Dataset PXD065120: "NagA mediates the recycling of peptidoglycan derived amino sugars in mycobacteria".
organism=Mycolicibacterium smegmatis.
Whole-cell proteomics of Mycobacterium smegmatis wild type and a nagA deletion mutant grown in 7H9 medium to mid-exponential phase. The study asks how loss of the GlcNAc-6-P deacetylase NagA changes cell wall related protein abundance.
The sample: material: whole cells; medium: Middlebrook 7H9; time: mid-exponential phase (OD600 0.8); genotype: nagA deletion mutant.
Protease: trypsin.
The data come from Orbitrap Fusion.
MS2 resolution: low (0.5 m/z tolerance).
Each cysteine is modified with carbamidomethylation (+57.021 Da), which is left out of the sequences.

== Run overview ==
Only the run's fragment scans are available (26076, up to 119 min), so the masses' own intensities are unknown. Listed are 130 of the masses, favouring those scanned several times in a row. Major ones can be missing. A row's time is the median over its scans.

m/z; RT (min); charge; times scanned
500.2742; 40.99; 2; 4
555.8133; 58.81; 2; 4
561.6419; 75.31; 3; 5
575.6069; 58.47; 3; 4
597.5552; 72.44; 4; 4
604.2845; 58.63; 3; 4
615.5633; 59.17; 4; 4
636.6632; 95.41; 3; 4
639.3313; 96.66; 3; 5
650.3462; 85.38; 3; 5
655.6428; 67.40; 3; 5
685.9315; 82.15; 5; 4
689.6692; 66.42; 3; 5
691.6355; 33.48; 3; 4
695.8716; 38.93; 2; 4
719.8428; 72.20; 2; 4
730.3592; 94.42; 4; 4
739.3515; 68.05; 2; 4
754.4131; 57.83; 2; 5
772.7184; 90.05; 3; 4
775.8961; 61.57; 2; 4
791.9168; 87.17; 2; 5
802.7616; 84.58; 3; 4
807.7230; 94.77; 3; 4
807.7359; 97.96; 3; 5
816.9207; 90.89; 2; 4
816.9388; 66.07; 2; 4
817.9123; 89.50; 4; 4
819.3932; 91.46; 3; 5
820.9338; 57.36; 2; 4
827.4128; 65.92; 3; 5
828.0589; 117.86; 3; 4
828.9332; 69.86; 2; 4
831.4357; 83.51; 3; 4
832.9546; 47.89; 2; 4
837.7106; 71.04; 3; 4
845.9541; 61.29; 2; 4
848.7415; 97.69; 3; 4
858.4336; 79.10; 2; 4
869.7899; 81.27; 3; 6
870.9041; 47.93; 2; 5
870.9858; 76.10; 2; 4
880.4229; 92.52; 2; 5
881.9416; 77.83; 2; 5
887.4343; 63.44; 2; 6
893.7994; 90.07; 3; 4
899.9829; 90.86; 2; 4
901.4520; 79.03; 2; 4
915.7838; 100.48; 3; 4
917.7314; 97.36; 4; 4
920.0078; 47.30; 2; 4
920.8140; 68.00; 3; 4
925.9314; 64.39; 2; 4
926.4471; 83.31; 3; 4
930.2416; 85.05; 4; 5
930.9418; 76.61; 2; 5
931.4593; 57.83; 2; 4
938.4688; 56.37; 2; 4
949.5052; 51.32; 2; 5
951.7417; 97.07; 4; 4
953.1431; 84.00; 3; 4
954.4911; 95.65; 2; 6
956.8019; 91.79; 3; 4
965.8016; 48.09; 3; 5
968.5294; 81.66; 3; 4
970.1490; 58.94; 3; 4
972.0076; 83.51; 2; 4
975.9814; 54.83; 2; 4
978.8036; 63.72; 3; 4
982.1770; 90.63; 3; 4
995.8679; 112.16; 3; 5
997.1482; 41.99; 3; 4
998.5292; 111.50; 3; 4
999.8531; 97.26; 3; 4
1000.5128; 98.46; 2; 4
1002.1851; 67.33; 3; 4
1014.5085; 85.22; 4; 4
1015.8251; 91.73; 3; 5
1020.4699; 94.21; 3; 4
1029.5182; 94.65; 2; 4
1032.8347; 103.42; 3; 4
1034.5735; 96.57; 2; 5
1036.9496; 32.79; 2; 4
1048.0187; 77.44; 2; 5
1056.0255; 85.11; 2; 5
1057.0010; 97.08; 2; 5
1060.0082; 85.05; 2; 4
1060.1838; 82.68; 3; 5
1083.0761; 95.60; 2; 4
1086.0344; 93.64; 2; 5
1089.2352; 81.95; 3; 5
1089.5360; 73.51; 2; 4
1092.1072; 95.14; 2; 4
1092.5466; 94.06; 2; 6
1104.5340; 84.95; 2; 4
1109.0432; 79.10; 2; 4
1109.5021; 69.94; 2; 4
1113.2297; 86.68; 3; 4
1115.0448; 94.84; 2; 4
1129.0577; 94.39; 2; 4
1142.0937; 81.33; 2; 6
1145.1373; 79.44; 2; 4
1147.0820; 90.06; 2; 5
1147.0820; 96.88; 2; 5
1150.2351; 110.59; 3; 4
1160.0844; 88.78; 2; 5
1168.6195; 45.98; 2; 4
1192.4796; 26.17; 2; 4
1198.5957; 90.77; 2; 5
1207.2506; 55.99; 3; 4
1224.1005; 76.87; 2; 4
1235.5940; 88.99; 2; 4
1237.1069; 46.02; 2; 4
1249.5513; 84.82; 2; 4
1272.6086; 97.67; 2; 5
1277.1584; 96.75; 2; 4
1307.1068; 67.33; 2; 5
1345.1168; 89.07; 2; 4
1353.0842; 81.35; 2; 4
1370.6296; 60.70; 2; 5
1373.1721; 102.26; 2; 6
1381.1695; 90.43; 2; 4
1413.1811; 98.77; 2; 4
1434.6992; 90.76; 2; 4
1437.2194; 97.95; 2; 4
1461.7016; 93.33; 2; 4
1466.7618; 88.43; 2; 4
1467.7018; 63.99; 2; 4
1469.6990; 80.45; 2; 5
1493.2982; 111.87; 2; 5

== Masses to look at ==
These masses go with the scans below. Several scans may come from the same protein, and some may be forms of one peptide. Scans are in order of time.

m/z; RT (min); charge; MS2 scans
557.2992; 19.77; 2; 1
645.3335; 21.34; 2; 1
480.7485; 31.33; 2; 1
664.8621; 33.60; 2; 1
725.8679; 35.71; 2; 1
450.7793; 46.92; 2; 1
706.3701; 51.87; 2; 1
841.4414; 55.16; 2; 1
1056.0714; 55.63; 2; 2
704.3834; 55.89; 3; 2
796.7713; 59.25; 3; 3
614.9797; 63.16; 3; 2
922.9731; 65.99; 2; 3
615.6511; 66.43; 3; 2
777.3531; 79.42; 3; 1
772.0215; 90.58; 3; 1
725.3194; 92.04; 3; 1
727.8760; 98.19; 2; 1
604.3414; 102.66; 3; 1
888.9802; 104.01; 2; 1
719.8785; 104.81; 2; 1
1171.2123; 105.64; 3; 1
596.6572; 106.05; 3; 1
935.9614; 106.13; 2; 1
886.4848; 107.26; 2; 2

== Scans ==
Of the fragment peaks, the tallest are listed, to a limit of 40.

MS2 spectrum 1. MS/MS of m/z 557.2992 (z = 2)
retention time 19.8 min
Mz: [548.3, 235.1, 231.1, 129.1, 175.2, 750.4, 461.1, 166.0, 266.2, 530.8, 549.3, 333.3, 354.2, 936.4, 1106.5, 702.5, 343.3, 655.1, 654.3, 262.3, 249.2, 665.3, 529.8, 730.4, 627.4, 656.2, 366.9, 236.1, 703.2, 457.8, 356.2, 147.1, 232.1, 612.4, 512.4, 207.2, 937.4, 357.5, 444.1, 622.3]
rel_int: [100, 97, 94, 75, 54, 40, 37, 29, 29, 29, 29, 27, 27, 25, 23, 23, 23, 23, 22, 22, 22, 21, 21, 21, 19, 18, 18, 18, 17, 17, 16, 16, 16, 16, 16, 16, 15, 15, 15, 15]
Labelled peaks: none made
Peptide: no peptide assigned

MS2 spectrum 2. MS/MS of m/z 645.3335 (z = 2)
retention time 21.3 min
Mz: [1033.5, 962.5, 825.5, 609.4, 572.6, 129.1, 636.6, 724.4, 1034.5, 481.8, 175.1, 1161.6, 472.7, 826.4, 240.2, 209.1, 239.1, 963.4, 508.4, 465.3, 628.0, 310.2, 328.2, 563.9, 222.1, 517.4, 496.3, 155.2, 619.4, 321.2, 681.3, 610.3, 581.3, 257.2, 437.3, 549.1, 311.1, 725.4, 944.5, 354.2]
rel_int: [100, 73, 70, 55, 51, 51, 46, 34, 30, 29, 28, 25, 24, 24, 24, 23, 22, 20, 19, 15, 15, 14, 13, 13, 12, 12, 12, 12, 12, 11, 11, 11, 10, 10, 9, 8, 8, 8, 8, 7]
Labelled peaks: y1+ at 175.1, y4+ at 496.3, y5+ at 609.4, y6+ at 724.4, y7+ at 825.5, y8+ at 962.5, y8++ at 481.8, y9+ at 1033.5, y9++ at 517.4, y10+ at 1161.6, y10++ at 581.3, b2+ at 257.2, b3+ at 328.2, b4+ at 465.3, b6+ at 681.3, y2-NH3+ at 321.2, y8-H2O+ at 944.5, y8-H2O++ at 472.7, y9-H2O++ at 508.4, b2-H2O+ at 239.1, b2-NH3+ at 240.2, b3-H2O+ at 310.2, a4+ at 437.3, prec-H2O++ at 636.6, y5+ isotope at 610.3, y6+ isotope at 725.4, y7+ isotope at 826.4, y8+ isotope at 963.4, y9+ isotope at 1034.5
Peptide: KQAHTDLSAYR (near certain, 99%)

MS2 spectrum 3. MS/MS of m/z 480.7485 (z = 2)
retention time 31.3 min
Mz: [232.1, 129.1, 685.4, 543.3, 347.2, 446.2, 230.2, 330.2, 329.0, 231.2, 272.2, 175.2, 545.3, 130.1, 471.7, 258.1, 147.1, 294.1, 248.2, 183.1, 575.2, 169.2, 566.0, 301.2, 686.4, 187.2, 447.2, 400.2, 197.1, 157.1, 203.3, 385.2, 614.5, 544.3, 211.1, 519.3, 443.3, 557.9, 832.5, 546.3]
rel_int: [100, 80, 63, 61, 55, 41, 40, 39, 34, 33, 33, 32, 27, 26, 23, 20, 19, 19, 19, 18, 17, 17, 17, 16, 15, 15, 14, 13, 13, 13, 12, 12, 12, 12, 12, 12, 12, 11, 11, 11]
Labelled peaks: y1+ at 175.2, y2+ at 232.1, y4+ at 446.2, y5+ at 543.3, y5++ at 272.2, y7+ at 685.4, y8+ at 832.5, y1-H2O+ at 157.1, b2-H2O+ at 258.1, b4-H2O+ at 400.2, a2+ at 248.2, b3-NH3+ or y3-NH3+ at 330.2, y3+ or b3+ at 347.2, y6+ or b6+ at 614.5, prec-H2O++ at 471.7, y4+ isotope at 447.2, y5+ isotope at 544.3, y7+ isotope at 686.4
Peptide: QFAAPVN(deam)GR (very likely, 90%)

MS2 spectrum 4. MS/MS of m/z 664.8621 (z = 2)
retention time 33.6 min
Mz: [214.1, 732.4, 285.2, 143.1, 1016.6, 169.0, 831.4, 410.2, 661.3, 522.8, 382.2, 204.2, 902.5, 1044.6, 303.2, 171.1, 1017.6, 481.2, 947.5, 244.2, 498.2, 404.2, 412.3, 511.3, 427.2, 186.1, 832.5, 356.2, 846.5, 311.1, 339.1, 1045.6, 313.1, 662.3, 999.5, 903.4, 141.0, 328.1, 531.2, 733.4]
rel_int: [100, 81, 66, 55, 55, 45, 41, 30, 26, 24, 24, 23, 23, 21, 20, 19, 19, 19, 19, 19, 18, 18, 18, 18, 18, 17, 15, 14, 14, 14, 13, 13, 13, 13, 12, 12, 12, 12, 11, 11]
Labelled peaks: y2+ at 204.2, y3+ at 303.2, y4+ at 404.2, y7+ at 661.3, y8+ at 732.4, y9+ at 831.4, y10+ at 902.5, y11+ at 1016.6, b2+ at 143.1, b3+ at 214.1, b4+ at 313.1, b5+ at 427.2, b6+ at 498.2, y11-NH3+ at 999.5, b5-NH3+ at 410.2, b6-NH3+ at 481.2, a3+ or y2-H2O+ at 186.1, y3-H2O+ or a4+ at 285.2, y7+ isotope at 662.3, y8+ isotope at 733.4, y9+ isotope at 832.5, y10+ isotope at 903.4, y11+ isotope at 1017.6
Peptide: AAAVNAVAGAETVGK (near certain, 99%)

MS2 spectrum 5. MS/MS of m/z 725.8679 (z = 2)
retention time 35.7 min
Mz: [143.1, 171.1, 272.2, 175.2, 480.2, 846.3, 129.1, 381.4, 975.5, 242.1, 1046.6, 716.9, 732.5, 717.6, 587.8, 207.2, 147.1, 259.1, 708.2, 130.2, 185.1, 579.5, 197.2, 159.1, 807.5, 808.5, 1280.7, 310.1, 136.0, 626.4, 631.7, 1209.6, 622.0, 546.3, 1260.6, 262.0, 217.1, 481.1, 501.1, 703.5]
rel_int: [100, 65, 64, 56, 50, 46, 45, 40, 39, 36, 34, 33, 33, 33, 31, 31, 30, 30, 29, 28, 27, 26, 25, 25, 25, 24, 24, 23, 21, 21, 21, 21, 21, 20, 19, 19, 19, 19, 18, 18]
Labelled peaks: y1+ at 175.2, y2+ at 262.0, y8+ at 732.5, y9+ at 846.3, y10+ at 975.5, y11+ at 1046.6, y12+ at 1209.6, y13+ at 1280.7, b2+ at 171.1, b3+ at 242.1, a2+ at 143.1, prec-H2O++ at 716.9, Y immonium at 136.0
Peptide: AVAYAENGIAASASR (near certain, 99%)

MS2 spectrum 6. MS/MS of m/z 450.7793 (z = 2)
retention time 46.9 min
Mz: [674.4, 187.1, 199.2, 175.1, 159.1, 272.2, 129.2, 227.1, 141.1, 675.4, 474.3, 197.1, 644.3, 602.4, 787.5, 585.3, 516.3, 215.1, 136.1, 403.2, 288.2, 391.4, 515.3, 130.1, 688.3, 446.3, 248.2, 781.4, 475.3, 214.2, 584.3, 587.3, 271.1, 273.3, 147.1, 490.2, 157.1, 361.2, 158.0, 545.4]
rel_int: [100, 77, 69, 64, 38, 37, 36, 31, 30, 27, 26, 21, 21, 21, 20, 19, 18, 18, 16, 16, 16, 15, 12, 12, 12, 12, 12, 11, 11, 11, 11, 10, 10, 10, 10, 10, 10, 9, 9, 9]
Labelled peaks: y1+ at 175.1, y3+ at 403.2, y4+ at 516.3, y5+ at 587.3, y6+ at 674.4, y7+ at 787.5, b2+ at 227.1, y1-H2O+ at 157.1, a2+ at 199.2, y6+ isotope at 675.4
Peptide: LLSALVER (near certain, 99%)

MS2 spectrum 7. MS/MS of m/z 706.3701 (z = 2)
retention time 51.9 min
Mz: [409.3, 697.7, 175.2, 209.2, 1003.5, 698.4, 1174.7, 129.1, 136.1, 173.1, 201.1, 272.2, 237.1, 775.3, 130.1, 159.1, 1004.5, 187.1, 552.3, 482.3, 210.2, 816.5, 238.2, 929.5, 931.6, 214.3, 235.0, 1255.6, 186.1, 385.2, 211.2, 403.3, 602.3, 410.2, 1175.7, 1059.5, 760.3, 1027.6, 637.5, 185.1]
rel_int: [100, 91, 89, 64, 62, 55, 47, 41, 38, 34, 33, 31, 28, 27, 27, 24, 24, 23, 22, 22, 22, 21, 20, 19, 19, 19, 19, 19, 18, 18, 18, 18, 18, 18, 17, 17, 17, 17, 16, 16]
Labelled peaks: y1+ at 175.2, y3+ at 409.3, y5+ at 637.5, y9+ at 1027.6, y11+ at 1255.6, b3+ at 385.2, b7+ at 775.3, b9+ at 1003.5, b5-NH3+ at 602.3, a1+ at 129.1, prec-H2O++ at 697.7, Y immonium at 136.1, y3+ isotope at 410.2, b9+ isotope at 1004.5
Peptide: RVEAYVGLDSFR (very likely, 90%)

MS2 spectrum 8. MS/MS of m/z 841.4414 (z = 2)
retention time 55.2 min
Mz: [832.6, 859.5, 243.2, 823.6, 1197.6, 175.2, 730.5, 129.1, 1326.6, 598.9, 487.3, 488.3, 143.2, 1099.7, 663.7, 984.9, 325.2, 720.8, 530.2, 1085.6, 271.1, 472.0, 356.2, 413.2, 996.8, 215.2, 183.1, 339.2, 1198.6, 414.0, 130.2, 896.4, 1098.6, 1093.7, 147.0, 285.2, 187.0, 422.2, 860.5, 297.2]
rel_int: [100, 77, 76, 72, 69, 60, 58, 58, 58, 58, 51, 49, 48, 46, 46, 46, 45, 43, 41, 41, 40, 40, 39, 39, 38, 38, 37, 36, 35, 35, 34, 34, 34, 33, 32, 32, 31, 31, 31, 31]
Labelled peaks: y1+ at 175.2, y4+ at 530.2, y6+ at 730.5, y7+ at 859.5, y8+ at 996.8, y10+ at 1197.6, y11+ at 1326.6, b2+ at 243.2, b3+ at 356.2, b7+ at 823.6, a2+ at 215.2, prec-H2O++ at 832.6, y7+ isotope at 860.5, y10+ isotope at 1198.6
Peptide: ELLESNHEVTLLER (near certain, 99%)

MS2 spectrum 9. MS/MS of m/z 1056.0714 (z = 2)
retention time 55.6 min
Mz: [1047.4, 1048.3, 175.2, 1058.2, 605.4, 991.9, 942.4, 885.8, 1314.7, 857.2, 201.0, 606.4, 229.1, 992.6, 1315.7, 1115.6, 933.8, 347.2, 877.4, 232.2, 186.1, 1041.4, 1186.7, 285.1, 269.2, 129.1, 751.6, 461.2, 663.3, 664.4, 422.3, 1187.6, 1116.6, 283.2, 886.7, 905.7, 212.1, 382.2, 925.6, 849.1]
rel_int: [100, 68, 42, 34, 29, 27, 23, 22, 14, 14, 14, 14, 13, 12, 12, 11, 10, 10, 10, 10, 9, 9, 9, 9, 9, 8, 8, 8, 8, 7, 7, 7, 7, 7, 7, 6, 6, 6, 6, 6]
Labelled peaks: y1+ at 175.2, y5+ at 605.4, y14++ at 751.6, y16++ at 857.2, y17++ at 885.8, y18++ at 942.4, y19++ at 991.9, b2+ at 229.1, y10-NH3+ at 1115.6, y11-NH3+ at 1186.7, y12-NH3+ at 1314.7, b2-NH3+ at 212.1, b4-NH3+ at 382.2, b7-H2O+ at 663.3, a2+ at 201.0, prec-H2O++ at 1047.4, y5+ isotope at 606.4, y10-NH3+ isotope at 1116.6, y11-NH3+ isotope at 1187.6, y12-NH3+ isotope at 1315.7
Peptide: EVLGPNAVQAGSLNRPGYLR (very likely, 90%)

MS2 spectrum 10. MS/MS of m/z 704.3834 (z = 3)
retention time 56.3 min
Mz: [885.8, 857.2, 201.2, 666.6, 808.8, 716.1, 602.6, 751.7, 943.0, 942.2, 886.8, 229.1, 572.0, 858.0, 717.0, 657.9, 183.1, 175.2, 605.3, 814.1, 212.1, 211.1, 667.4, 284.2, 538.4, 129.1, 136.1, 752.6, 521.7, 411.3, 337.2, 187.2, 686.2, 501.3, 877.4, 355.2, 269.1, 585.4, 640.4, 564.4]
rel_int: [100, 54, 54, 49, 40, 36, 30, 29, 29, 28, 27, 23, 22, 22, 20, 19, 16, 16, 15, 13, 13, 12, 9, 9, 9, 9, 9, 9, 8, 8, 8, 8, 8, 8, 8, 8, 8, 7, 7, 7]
The same neutral mass as scan 9, at another charge. Shared peaks include scan 9's b2+, y1+, y5+, y14++, y16++, y17++ and y18++.
Labelled peaks: y1+ at 175.2, y5+ at 605.3, y9++ at 538.4, y11++ at 602.6, y12++ at 666.6, y13++ at 716.1, y14++ at 751.7, y14+++ at 501.3, y15++ at 808.8, y16++ at 857.2, y16+++ at 572.0, y17++ at 885.8, y18++ at 942.2, b2+ at 229.1, b2-H2O+ at 211.1, a2+ at 201.2, Y immonium at 136.1
Peptide: EVLGPNAVQAGSLNRPGYLR (near certain, 99%)

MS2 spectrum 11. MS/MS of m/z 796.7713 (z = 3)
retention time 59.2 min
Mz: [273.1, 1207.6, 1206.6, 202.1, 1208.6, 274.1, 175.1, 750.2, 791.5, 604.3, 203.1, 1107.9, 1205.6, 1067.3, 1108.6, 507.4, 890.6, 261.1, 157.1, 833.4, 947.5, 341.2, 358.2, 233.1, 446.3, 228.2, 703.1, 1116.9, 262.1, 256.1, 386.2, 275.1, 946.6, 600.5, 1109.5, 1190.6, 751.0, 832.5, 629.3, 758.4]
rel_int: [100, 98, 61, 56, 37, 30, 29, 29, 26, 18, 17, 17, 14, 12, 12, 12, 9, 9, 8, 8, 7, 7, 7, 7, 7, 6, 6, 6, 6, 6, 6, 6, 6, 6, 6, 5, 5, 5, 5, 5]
Labelled peaks: y1+ at 175.1, y3++ at 202.1, y5+ at 629.3, y8++ at 507.4, y10++ at 600.5, y13++ at 750.2, y19++ at 1067.3, y20++ at 1116.9, b2+ at 256.1, b8+ at 890.6, b9+ at 947.5, y1-H2O+ at 157.1, y2-NH3+ at 273.1, y3-NH3+ at 386.2, a2+ at 228.2, b20++ or y20-H2O++ at 1107.9
Peptide: RVPVVSHDGLEADRVELILDR (near certain, 99%)

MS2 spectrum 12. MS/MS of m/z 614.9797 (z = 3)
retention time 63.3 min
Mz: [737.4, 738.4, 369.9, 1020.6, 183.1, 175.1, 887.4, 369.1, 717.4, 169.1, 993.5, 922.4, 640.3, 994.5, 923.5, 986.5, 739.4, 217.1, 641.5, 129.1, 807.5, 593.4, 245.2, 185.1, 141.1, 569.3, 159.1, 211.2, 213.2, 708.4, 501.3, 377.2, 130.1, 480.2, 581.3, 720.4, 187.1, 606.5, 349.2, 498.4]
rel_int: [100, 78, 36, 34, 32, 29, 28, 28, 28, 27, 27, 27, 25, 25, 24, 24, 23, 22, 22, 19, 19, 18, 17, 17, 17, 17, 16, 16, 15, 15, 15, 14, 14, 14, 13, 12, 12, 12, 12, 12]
Labelled peaks: y1+ at 175.1, y3+ at 498.4, y4+ at 569.3, y5+ at 640.3, y6+ at 737.4, b4+ at 480.2, b5+ at 593.4, b6+ at 708.4, b7+ at 807.5, b8+ at 922.4, b9+ at 993.5, y6-NH3+ at 720.4, b2-NH3+ at 211.2, W immonium at 159.1
Peptide: NLDHIDVDAIPAAHWR (near certain, 99%)

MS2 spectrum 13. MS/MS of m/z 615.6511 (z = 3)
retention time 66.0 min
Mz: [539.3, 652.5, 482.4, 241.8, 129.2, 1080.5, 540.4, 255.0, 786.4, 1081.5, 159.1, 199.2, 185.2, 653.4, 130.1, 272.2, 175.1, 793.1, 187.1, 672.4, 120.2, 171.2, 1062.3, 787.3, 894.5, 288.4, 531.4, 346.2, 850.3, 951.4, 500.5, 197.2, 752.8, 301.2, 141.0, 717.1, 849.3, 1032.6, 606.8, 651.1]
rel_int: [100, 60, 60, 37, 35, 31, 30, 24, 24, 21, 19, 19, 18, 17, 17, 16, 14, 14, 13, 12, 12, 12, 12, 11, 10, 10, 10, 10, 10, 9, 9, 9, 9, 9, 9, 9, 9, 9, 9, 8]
Labelled peaks: y1+ at 175.1, y2+ at 272.2, y4+ at 482.4, y4++ at 241.8, y5+ at 539.3, y6+ at 652.5, b2+ at 187.1, b9+ at 951.4, b10+ at 1080.5, b7-NH3+ at 672.4, b8-H2O+ at 786.4, a2+ at 159.1, y16++ or y8+ at 894.5, F immonium at 120.2, y5+ isotope at 540.4, y6+ isotope at 653.4, b8-H2O+ isotope at 787.3, b10+ isotope at 1081.5
Peptide: GEGTSKEDFEILGPLPR (near certain, 99%)

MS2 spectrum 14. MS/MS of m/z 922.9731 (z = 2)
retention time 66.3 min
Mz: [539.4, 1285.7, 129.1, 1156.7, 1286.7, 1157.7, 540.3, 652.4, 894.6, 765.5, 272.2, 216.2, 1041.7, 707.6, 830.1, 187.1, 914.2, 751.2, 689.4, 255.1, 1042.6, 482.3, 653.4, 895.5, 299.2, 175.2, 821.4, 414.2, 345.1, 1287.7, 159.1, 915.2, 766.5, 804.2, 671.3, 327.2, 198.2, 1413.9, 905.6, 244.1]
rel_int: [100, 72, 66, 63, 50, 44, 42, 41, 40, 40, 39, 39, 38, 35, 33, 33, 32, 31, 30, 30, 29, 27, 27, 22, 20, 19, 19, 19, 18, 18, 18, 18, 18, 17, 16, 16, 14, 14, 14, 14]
The same neutral mass as scan 13, at another charge and at about the same time. Shared peaks include that scan's b2+, y1+, y2+, y4+, y5+ and y6+.
Labelled peaks: y1+ at 175.2, y2+ at 272.2, y4+ at 482.3, y5+ at 539.4, y6+ at 652.4, y7+ at 765.5, y8+ at 894.6, y9+ at 1041.7, y10+ at 1156.7, y11+ at 1285.7, y12+ at 1413.9, y12++ at 707.6, y13++ at 751.2, y15++ at 830.1, b2+ at 187.1, b3+ at 244.1, b4+ at 345.1, b7+ at 689.4, b8+ at 804.2, y2-NH3+ at 255.1, b4-H2O+ at 327.2, b5-H2O+ at 414.2, b7-H2O+ at 671.3, a2+ at 159.1, a3+ at 216.2, prec-H2O++ at 914.2, y5+ isotope at 540.3, y7+ isotope at 766.5, y8+ isotope at 895.5, y9+ isotope at 1042.6, y10+ isotope at 1157.7, y11+ isotope at 1286.7
Peptide: GEGTSKEDFEILGPLPR (near certain, 99%)

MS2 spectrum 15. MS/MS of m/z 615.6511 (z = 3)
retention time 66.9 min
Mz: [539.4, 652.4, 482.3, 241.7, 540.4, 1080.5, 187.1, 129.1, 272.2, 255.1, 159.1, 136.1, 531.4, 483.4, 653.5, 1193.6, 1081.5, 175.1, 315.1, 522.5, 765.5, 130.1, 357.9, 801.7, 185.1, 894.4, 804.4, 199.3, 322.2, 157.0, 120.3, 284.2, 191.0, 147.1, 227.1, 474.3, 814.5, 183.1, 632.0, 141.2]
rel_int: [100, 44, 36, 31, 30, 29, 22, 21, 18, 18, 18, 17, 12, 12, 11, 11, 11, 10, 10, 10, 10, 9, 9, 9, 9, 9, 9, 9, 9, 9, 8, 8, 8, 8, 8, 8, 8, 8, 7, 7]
Same precursor as scan 13. Recurring here: that scan's b2+, b10+, y1+, y2+, y4+, y4++, y5+ and y6+.
Labelled peaks: y1+ at 175.1, y2+ at 272.2, y4+ at 482.3, y4++ at 241.7, y5+ at 539.4, y6+ at 652.4, y7+ at 765.5, y14++ at 801.7, b2+ at 187.1, b8+ at 804.4, b10+ at 1080.5, b11+ at 1193.6, y1-H2O+ at 157.0, y2-NH3+ at 255.1, a2+ at 159.1, y16++ or y8+ at 894.4, y4+ isotope at 483.4, y5+ isotope at 540.4, y6+ isotope at 653.5, b10+ isotope at 1081.5
Peptide: GEGTSKEDFEILGPLPR (near certain, 99%)

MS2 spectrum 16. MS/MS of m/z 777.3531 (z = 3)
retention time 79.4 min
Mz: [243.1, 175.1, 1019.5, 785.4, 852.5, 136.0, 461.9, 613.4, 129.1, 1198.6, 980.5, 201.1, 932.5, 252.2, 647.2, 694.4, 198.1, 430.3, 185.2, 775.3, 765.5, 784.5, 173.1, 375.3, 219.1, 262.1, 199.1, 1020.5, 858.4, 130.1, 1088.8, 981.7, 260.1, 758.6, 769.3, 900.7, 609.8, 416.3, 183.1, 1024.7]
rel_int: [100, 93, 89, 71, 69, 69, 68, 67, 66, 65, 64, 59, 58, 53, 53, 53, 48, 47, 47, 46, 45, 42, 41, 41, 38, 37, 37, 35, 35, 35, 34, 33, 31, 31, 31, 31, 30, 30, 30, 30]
Labelled peaks: y1+ at 175.1, y4+ at 613.4, y6+ at 785.4, y7+ at 932.5, y8+ at 1019.5, b2+ at 252.2, b6+ at 775.3, b7++ at 461.9, Y immonium at 136.0, y8+ isotope at 1020.5
Peptide: HNTFFQM(ox)AGNFSFGDYFKR (near certain, 99%)

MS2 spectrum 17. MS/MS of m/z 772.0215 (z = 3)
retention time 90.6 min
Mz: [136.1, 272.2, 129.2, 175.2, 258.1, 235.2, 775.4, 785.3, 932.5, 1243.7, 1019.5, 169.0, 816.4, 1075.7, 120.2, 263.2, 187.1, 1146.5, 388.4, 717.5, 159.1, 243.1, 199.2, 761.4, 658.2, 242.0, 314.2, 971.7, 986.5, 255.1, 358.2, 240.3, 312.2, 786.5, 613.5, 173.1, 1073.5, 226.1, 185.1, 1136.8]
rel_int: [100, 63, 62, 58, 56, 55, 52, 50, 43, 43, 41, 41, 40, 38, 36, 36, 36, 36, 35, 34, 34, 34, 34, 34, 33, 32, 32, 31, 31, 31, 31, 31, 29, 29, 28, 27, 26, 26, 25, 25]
Compared with scan 16, the neutral mass is about 15.99 Da lighter. Shared peaks include scan 16's b6+, y1+, y4+, y6+, y7+ and y8+.
Labelled peaks: y1+ at 175.2, y3++ at 226.1, y4+ at 613.5, y6+ at 785.3, y7+ at 932.5, y8+ at 1019.5, b6+ at 775.4, b6++ at 388.4, b2-NH3+ at 235.2, F immonium at 120.2, Y immonium at 136.1, y6+ isotope at 786.5
Peptide: HNTFFQMAGNFSFGDYFKR (very likely, 90%)

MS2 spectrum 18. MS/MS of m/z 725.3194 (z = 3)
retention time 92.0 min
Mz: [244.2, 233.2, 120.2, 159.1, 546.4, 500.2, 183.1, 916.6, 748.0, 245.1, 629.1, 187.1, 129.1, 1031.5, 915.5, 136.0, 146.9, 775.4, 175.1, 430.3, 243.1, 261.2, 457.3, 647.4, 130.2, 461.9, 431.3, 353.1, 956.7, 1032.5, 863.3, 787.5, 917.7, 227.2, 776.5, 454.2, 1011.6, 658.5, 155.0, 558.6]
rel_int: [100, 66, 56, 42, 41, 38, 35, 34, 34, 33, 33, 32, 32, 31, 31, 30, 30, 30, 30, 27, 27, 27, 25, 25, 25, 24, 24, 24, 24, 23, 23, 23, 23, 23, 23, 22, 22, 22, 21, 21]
Relative to scan 16, the neutral mass is about 156.10 Da lighter. The peaks in common include scan 16's b6+ and b7++. Moved by the same mass: that scan's y4+ to 457.3 (y3+ here), y6+ to 629.1 (y5+ here), y8+ to 863.3 (y7+ here).
Labelled peaks: y1+ at 146.9, y3+ at 457.3, y5+ at 629.1, y7+ at 863.3, b3+ at 353.1, b4+ at 500.2, b5+ at 647.4, b6+ at 775.4, b7++ at 461.9, y1-H2O+ at 129.1, F immonium at 120.2, Y immonium at 136.0
Peptide: HNTFFQM(ox)AGNFSFGDYFK (near certain, 99%)

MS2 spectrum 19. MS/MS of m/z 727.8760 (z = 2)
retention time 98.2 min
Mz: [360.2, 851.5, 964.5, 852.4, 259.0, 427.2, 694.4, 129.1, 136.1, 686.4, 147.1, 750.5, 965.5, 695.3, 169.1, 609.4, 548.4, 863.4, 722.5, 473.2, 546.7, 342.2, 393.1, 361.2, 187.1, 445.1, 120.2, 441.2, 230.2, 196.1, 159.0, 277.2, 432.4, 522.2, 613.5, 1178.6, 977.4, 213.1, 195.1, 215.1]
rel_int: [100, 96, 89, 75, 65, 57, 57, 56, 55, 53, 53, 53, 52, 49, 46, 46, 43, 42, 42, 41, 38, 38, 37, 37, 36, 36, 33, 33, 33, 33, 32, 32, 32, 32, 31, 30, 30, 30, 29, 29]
Labelled peaks: y1+ at 147.1, y3+ at 393.1, y4+ at 522.2, y5+ at 609.4, y6+ at 722.5, y7+ at 851.5, y8+ at 964.5, y10+ at 1178.6, b2+ at 277.2, y1-H2O+ at 129.1, b2-H2O+ at 259.0, b3-H2O+ at 360.2, b4-H2O+ at 473.2, F immonium at 120.2, y8+ isotope at 965.5
Peptide: EM(ox)TLLELSEFVK (near certain, 99%)

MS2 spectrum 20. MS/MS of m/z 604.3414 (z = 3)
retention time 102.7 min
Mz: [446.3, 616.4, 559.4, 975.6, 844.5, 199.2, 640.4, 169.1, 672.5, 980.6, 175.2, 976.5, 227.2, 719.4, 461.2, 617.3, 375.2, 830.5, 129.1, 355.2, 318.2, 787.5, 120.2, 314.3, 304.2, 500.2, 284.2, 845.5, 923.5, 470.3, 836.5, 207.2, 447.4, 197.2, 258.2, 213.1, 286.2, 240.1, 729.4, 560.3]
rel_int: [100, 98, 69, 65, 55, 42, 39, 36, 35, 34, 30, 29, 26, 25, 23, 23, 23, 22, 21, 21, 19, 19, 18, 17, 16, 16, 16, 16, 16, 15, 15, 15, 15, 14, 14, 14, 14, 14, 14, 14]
Labelled peaks: y1+ at 175.2, y3+ at 375.2, y4+ at 446.3, y5+ at 559.4, y6+ at 672.5, y7+ at 787.5, y8+ at 844.5, y9+ at 975.6, b2+ at 227.2, b3+ at 284.2, b6+ at 640.4, b8+ at 836.5, a2+ at 199.2, y4+ isotope at 447.4, y5+ isotope at 560.3, y8+ isotope at 845.5, y9+ isotope at 976.5
Peptide: LLGVEQPVMGDLIATVR (near certain, 99%)

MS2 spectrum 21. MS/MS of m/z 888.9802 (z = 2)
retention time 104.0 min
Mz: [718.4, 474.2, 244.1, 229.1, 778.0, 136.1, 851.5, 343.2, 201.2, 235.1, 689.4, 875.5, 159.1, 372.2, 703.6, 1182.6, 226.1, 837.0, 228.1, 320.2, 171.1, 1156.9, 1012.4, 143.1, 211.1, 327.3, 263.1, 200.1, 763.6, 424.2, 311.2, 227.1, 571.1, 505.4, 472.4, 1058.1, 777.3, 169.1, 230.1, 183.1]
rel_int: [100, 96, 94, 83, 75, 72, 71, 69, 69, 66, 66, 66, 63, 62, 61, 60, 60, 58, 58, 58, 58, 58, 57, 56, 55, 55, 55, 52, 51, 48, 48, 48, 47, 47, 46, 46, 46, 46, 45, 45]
Labelled peaks: y10+ at 1012.4, y12+ at 1182.6, b2+ at 229.1, b2-H2O+ at 211.1, a2+ at 201.2, Y immonium at 136.1
Peptide: EVLPGVGLYLDGGFGVGK (very likely, 90%)

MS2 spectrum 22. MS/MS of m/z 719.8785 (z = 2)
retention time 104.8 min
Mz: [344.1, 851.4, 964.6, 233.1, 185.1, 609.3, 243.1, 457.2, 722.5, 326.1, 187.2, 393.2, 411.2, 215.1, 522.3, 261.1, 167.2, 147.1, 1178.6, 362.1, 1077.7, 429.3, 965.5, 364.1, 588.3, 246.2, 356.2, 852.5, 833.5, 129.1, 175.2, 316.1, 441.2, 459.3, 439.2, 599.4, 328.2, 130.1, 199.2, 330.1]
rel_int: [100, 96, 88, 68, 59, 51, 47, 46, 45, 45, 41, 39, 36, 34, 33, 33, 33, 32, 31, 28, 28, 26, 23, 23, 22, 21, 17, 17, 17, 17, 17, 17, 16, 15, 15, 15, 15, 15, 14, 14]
Compared with scan 19, this peptide measures about 15.99 Da lighter. Shared peaks include scan 19's y1+, y3+, y4+, y5+, y6+, y7+, y8+ and y10+. Moved by the same mass: that scan's b2+ to 261.1.
Labelled peaks: y1+ at 147.1, y2+ at 246.2, y3+ at 393.2, y4+ at 522.3, y5+ at 609.3, y6+ at 722.5, y7+ at 851.4, y8+ at 964.6, y9+ at 1077.7, y10+ at 1178.6, b2+ at 261.1, b3+ at 362.1, b5+ at 588.3, y1-H2O+ at 129.1, y7-H2O+ at 833.5, b2-H2O+ at 243.1, b3-H2O+ at 344.1, b4-H2O+ at 457.2, a2+ at 233.1, y7+ isotope at 852.5, y8+ isotope at 965.5
Peptide: EMTLLELSEFVK (near certain, 99%)

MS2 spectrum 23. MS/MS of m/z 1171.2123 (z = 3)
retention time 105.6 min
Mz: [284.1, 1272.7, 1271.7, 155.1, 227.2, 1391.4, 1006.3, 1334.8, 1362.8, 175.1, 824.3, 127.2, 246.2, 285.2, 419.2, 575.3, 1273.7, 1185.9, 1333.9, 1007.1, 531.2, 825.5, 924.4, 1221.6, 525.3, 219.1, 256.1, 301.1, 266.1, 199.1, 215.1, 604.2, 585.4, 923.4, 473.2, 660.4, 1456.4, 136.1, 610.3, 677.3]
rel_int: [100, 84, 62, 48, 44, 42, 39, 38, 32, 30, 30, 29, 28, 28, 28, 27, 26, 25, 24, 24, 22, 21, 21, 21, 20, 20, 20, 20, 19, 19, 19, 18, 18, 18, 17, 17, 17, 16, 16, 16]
Labelled peaks: y1+ at 175.1, y5+ at 677.3, y6+ at 824.3, y7+ at 923.4, y15++ at 1006.3, y21++ at 1333.9, b2+ at 155.1, b3+ at 284.1, b3-H2O+ at 266.1, b6-H2O+ at 585.4, a2+ at 127.2, a3+ at 256.1, a4+ at 419.2, a6+ at 575.3, Y immonium at 136.1
Peptide: GPEYGVEGGPEANEDRYIEIWNLVFMQNER (very likely, 90%)

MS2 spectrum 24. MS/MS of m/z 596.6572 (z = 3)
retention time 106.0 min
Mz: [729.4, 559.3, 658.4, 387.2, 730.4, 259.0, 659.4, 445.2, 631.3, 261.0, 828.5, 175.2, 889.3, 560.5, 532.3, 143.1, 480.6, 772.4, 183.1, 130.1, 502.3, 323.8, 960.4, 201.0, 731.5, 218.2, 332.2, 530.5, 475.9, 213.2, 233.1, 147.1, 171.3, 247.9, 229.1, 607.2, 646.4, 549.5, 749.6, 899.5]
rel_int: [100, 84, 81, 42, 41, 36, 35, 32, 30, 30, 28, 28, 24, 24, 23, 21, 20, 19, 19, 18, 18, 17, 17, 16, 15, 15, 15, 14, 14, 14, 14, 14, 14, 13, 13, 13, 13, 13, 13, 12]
Labelled peaks: y1+ at 175.2, y3+ at 387.2, y4+ at 502.3, y5+ at 559.3, y6+ at 658.4, y7+ at 729.4, y8+ at 828.5, y9+ at 899.5, b2+ at 261.0, b3+ at 332.2, b5+ at 532.3, b6+ at 631.3, b8+ at 889.3, b8++ at 445.2, b9+ at 960.4, b9++ at 480.6, b10++ at 530.5, a2+ at 233.1, y5+ isotope at 560.5, y6+ isotope at 659.4, y7+ isotope at 730.4
Peptide: M(ox)LASLVEEAVAVGDLVR (near certain, 99%)

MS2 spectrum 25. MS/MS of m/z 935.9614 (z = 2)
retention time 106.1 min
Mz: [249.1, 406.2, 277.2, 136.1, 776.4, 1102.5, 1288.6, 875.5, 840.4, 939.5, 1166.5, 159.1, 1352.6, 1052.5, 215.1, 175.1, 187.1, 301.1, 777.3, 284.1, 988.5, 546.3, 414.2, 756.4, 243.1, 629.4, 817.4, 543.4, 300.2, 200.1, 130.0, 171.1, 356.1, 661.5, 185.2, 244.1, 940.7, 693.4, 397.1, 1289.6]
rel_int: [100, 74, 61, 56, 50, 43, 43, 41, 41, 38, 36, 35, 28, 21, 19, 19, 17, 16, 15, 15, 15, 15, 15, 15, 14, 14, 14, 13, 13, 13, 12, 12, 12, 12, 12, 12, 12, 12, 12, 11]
Labelled peaks: y1+ at 175.1, y4+ at 546.3, y5+ at 693.4, y6+ at 840.4, y7+ at 939.5, y8+ at 1052.5, y9+ at 1166.5, y10+ at 1352.6, b2+ at 277.2, b3+ at 406.2, a2+ at 249.1, W immonium at 159.1
Peptide: YIEIWNLVFM(ox)QNER (near certain, 99%)

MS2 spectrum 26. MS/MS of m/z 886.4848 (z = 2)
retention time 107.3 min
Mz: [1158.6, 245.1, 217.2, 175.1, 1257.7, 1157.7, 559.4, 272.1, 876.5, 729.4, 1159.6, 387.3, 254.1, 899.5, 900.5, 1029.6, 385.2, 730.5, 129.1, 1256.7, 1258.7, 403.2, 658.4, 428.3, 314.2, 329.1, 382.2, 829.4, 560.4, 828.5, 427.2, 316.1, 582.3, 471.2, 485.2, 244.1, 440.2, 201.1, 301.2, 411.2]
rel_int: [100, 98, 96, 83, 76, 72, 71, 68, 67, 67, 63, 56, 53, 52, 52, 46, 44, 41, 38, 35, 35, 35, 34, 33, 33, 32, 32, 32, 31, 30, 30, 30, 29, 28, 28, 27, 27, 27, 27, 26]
Relative to scan 24, this peptide measures about 15.99 Da lighter. The peaks in common include scan 24's y1+, y3+, y5+, y6+, y7+, y8+ and y9+. Moved by the same mass: that scan's b2+ to 245.1, b3+ to 316.1.
Labelled peaks: y1+ at 175.1, y3+ at 387.3, y5+ at 559.4, y6+ at 658.4, y7+ at 729.4, y8+ at 828.5, y9+ at 899.5, y11+ at 1157.7, y12+ at 1256.7, b2+ at 245.1, b3+ at 316.1, b4+ at 403.2, y4-NH3+ at 485.2, b4-H2O+ at 385.2, a2+ at 217.2, y5+ isotope at 560.4, y7+ isotope at 730.5
Peptide: MLASLVEEAVAVGDLVR (near certain, 99%)

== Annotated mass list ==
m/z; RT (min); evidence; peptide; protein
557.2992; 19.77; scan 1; unlabelled; -
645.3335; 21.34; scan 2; KQAHTDLSAYR; alaS
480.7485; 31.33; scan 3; QFAAPVN(deam)GR; alaS
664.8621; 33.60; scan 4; AAAVNAVAGAETVGK; alaS
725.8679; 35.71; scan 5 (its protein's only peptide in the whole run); AVAYAENGIAASASR; Dipeptidyl aminopeptidase/acylaminoacyl peptidase (I7GB93) (rests on one peptide)
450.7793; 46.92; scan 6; LLSALVER; ATP/GTP-binding integral membrane protein (A0QW31)
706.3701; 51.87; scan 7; RVEAYVGLDSFR; alaS
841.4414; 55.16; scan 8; ELLESNHEVTLLER; Trk system potassium uptake protein TrkA (A0QW13)
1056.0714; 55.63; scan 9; EVLGPNAVQAGSLNRPGYLR; alaS
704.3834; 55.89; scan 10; EVLGPNAVQAGSLNRPGYLR; alaS
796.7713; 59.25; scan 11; RVPVVSHDGLEADRVELILDR; alaS
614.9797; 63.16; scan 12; NLDHIDVDAIPAAHWR; Trk system potassium uptake protein TrkA (A0QW13)
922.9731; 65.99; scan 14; GEGTSKEDFEILGPLPR; alaS
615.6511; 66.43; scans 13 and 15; GEGTSKEDFEILGPLPR; alaS
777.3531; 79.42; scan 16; HNTFFQM(ox)AGNFSFGDYFKR; alaS
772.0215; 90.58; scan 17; HNTFFQMAGNFSFGDYFKR; alaS
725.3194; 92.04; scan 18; HNTFFQM(ox)AGNFSFGDYFK; alaS
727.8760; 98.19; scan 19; EM(ox)TLLELSEFVK; rplL
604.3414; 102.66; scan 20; LLGVEQPVMGDLIATVR; alaS
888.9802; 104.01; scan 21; EVLPGVGLYLDGGFGVGK; ATP/GTP-binding integral membrane protein (A0QW31)
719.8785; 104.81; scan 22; EMTLLELSEFVK; rplL
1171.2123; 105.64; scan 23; GPEYGVEGGPEANEDRYIEIWNLVFMQNER; alaS
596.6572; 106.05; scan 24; M(ox)LASLVEEAVAVGDLVR; Trk system potassium uptake protein TrkA (A0QW13)
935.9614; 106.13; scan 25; YIEIWNLVFM(ox)QNER; alaS
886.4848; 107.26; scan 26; MLASLVEEAVAVGDLVR; Trk system potassium uptake protein TrkA (A0QW13)

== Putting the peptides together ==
- Scans 2, 3, 4, 7, 9, 10, 11, 13, 14, 15, 16, 17, 18, 20, 23 and 25: 12 peptides of Alanine--tRNA ligase (alaS, A0QWQ4). These scans cover residues 80-98, 179-225, 321-337, 445-455, 486-506, 592-611, 711-722, 773-787 and 856-864 of its 896 residues.
- Scans 6 and 21: 2 peptides of ATP/GTP-binding integral membrane protein (MSMEG_2788, A0QW31). These scans cover residues 78-95 and 162-169 of its 345 residues.
- Scans 8, 12, 24 and 26: 3 peptides of Trk system potassium uptake protein TrkA (MSMEG_2769, A0QW13). These scans cover residues 18-47 and 122-138 of its 222 residues.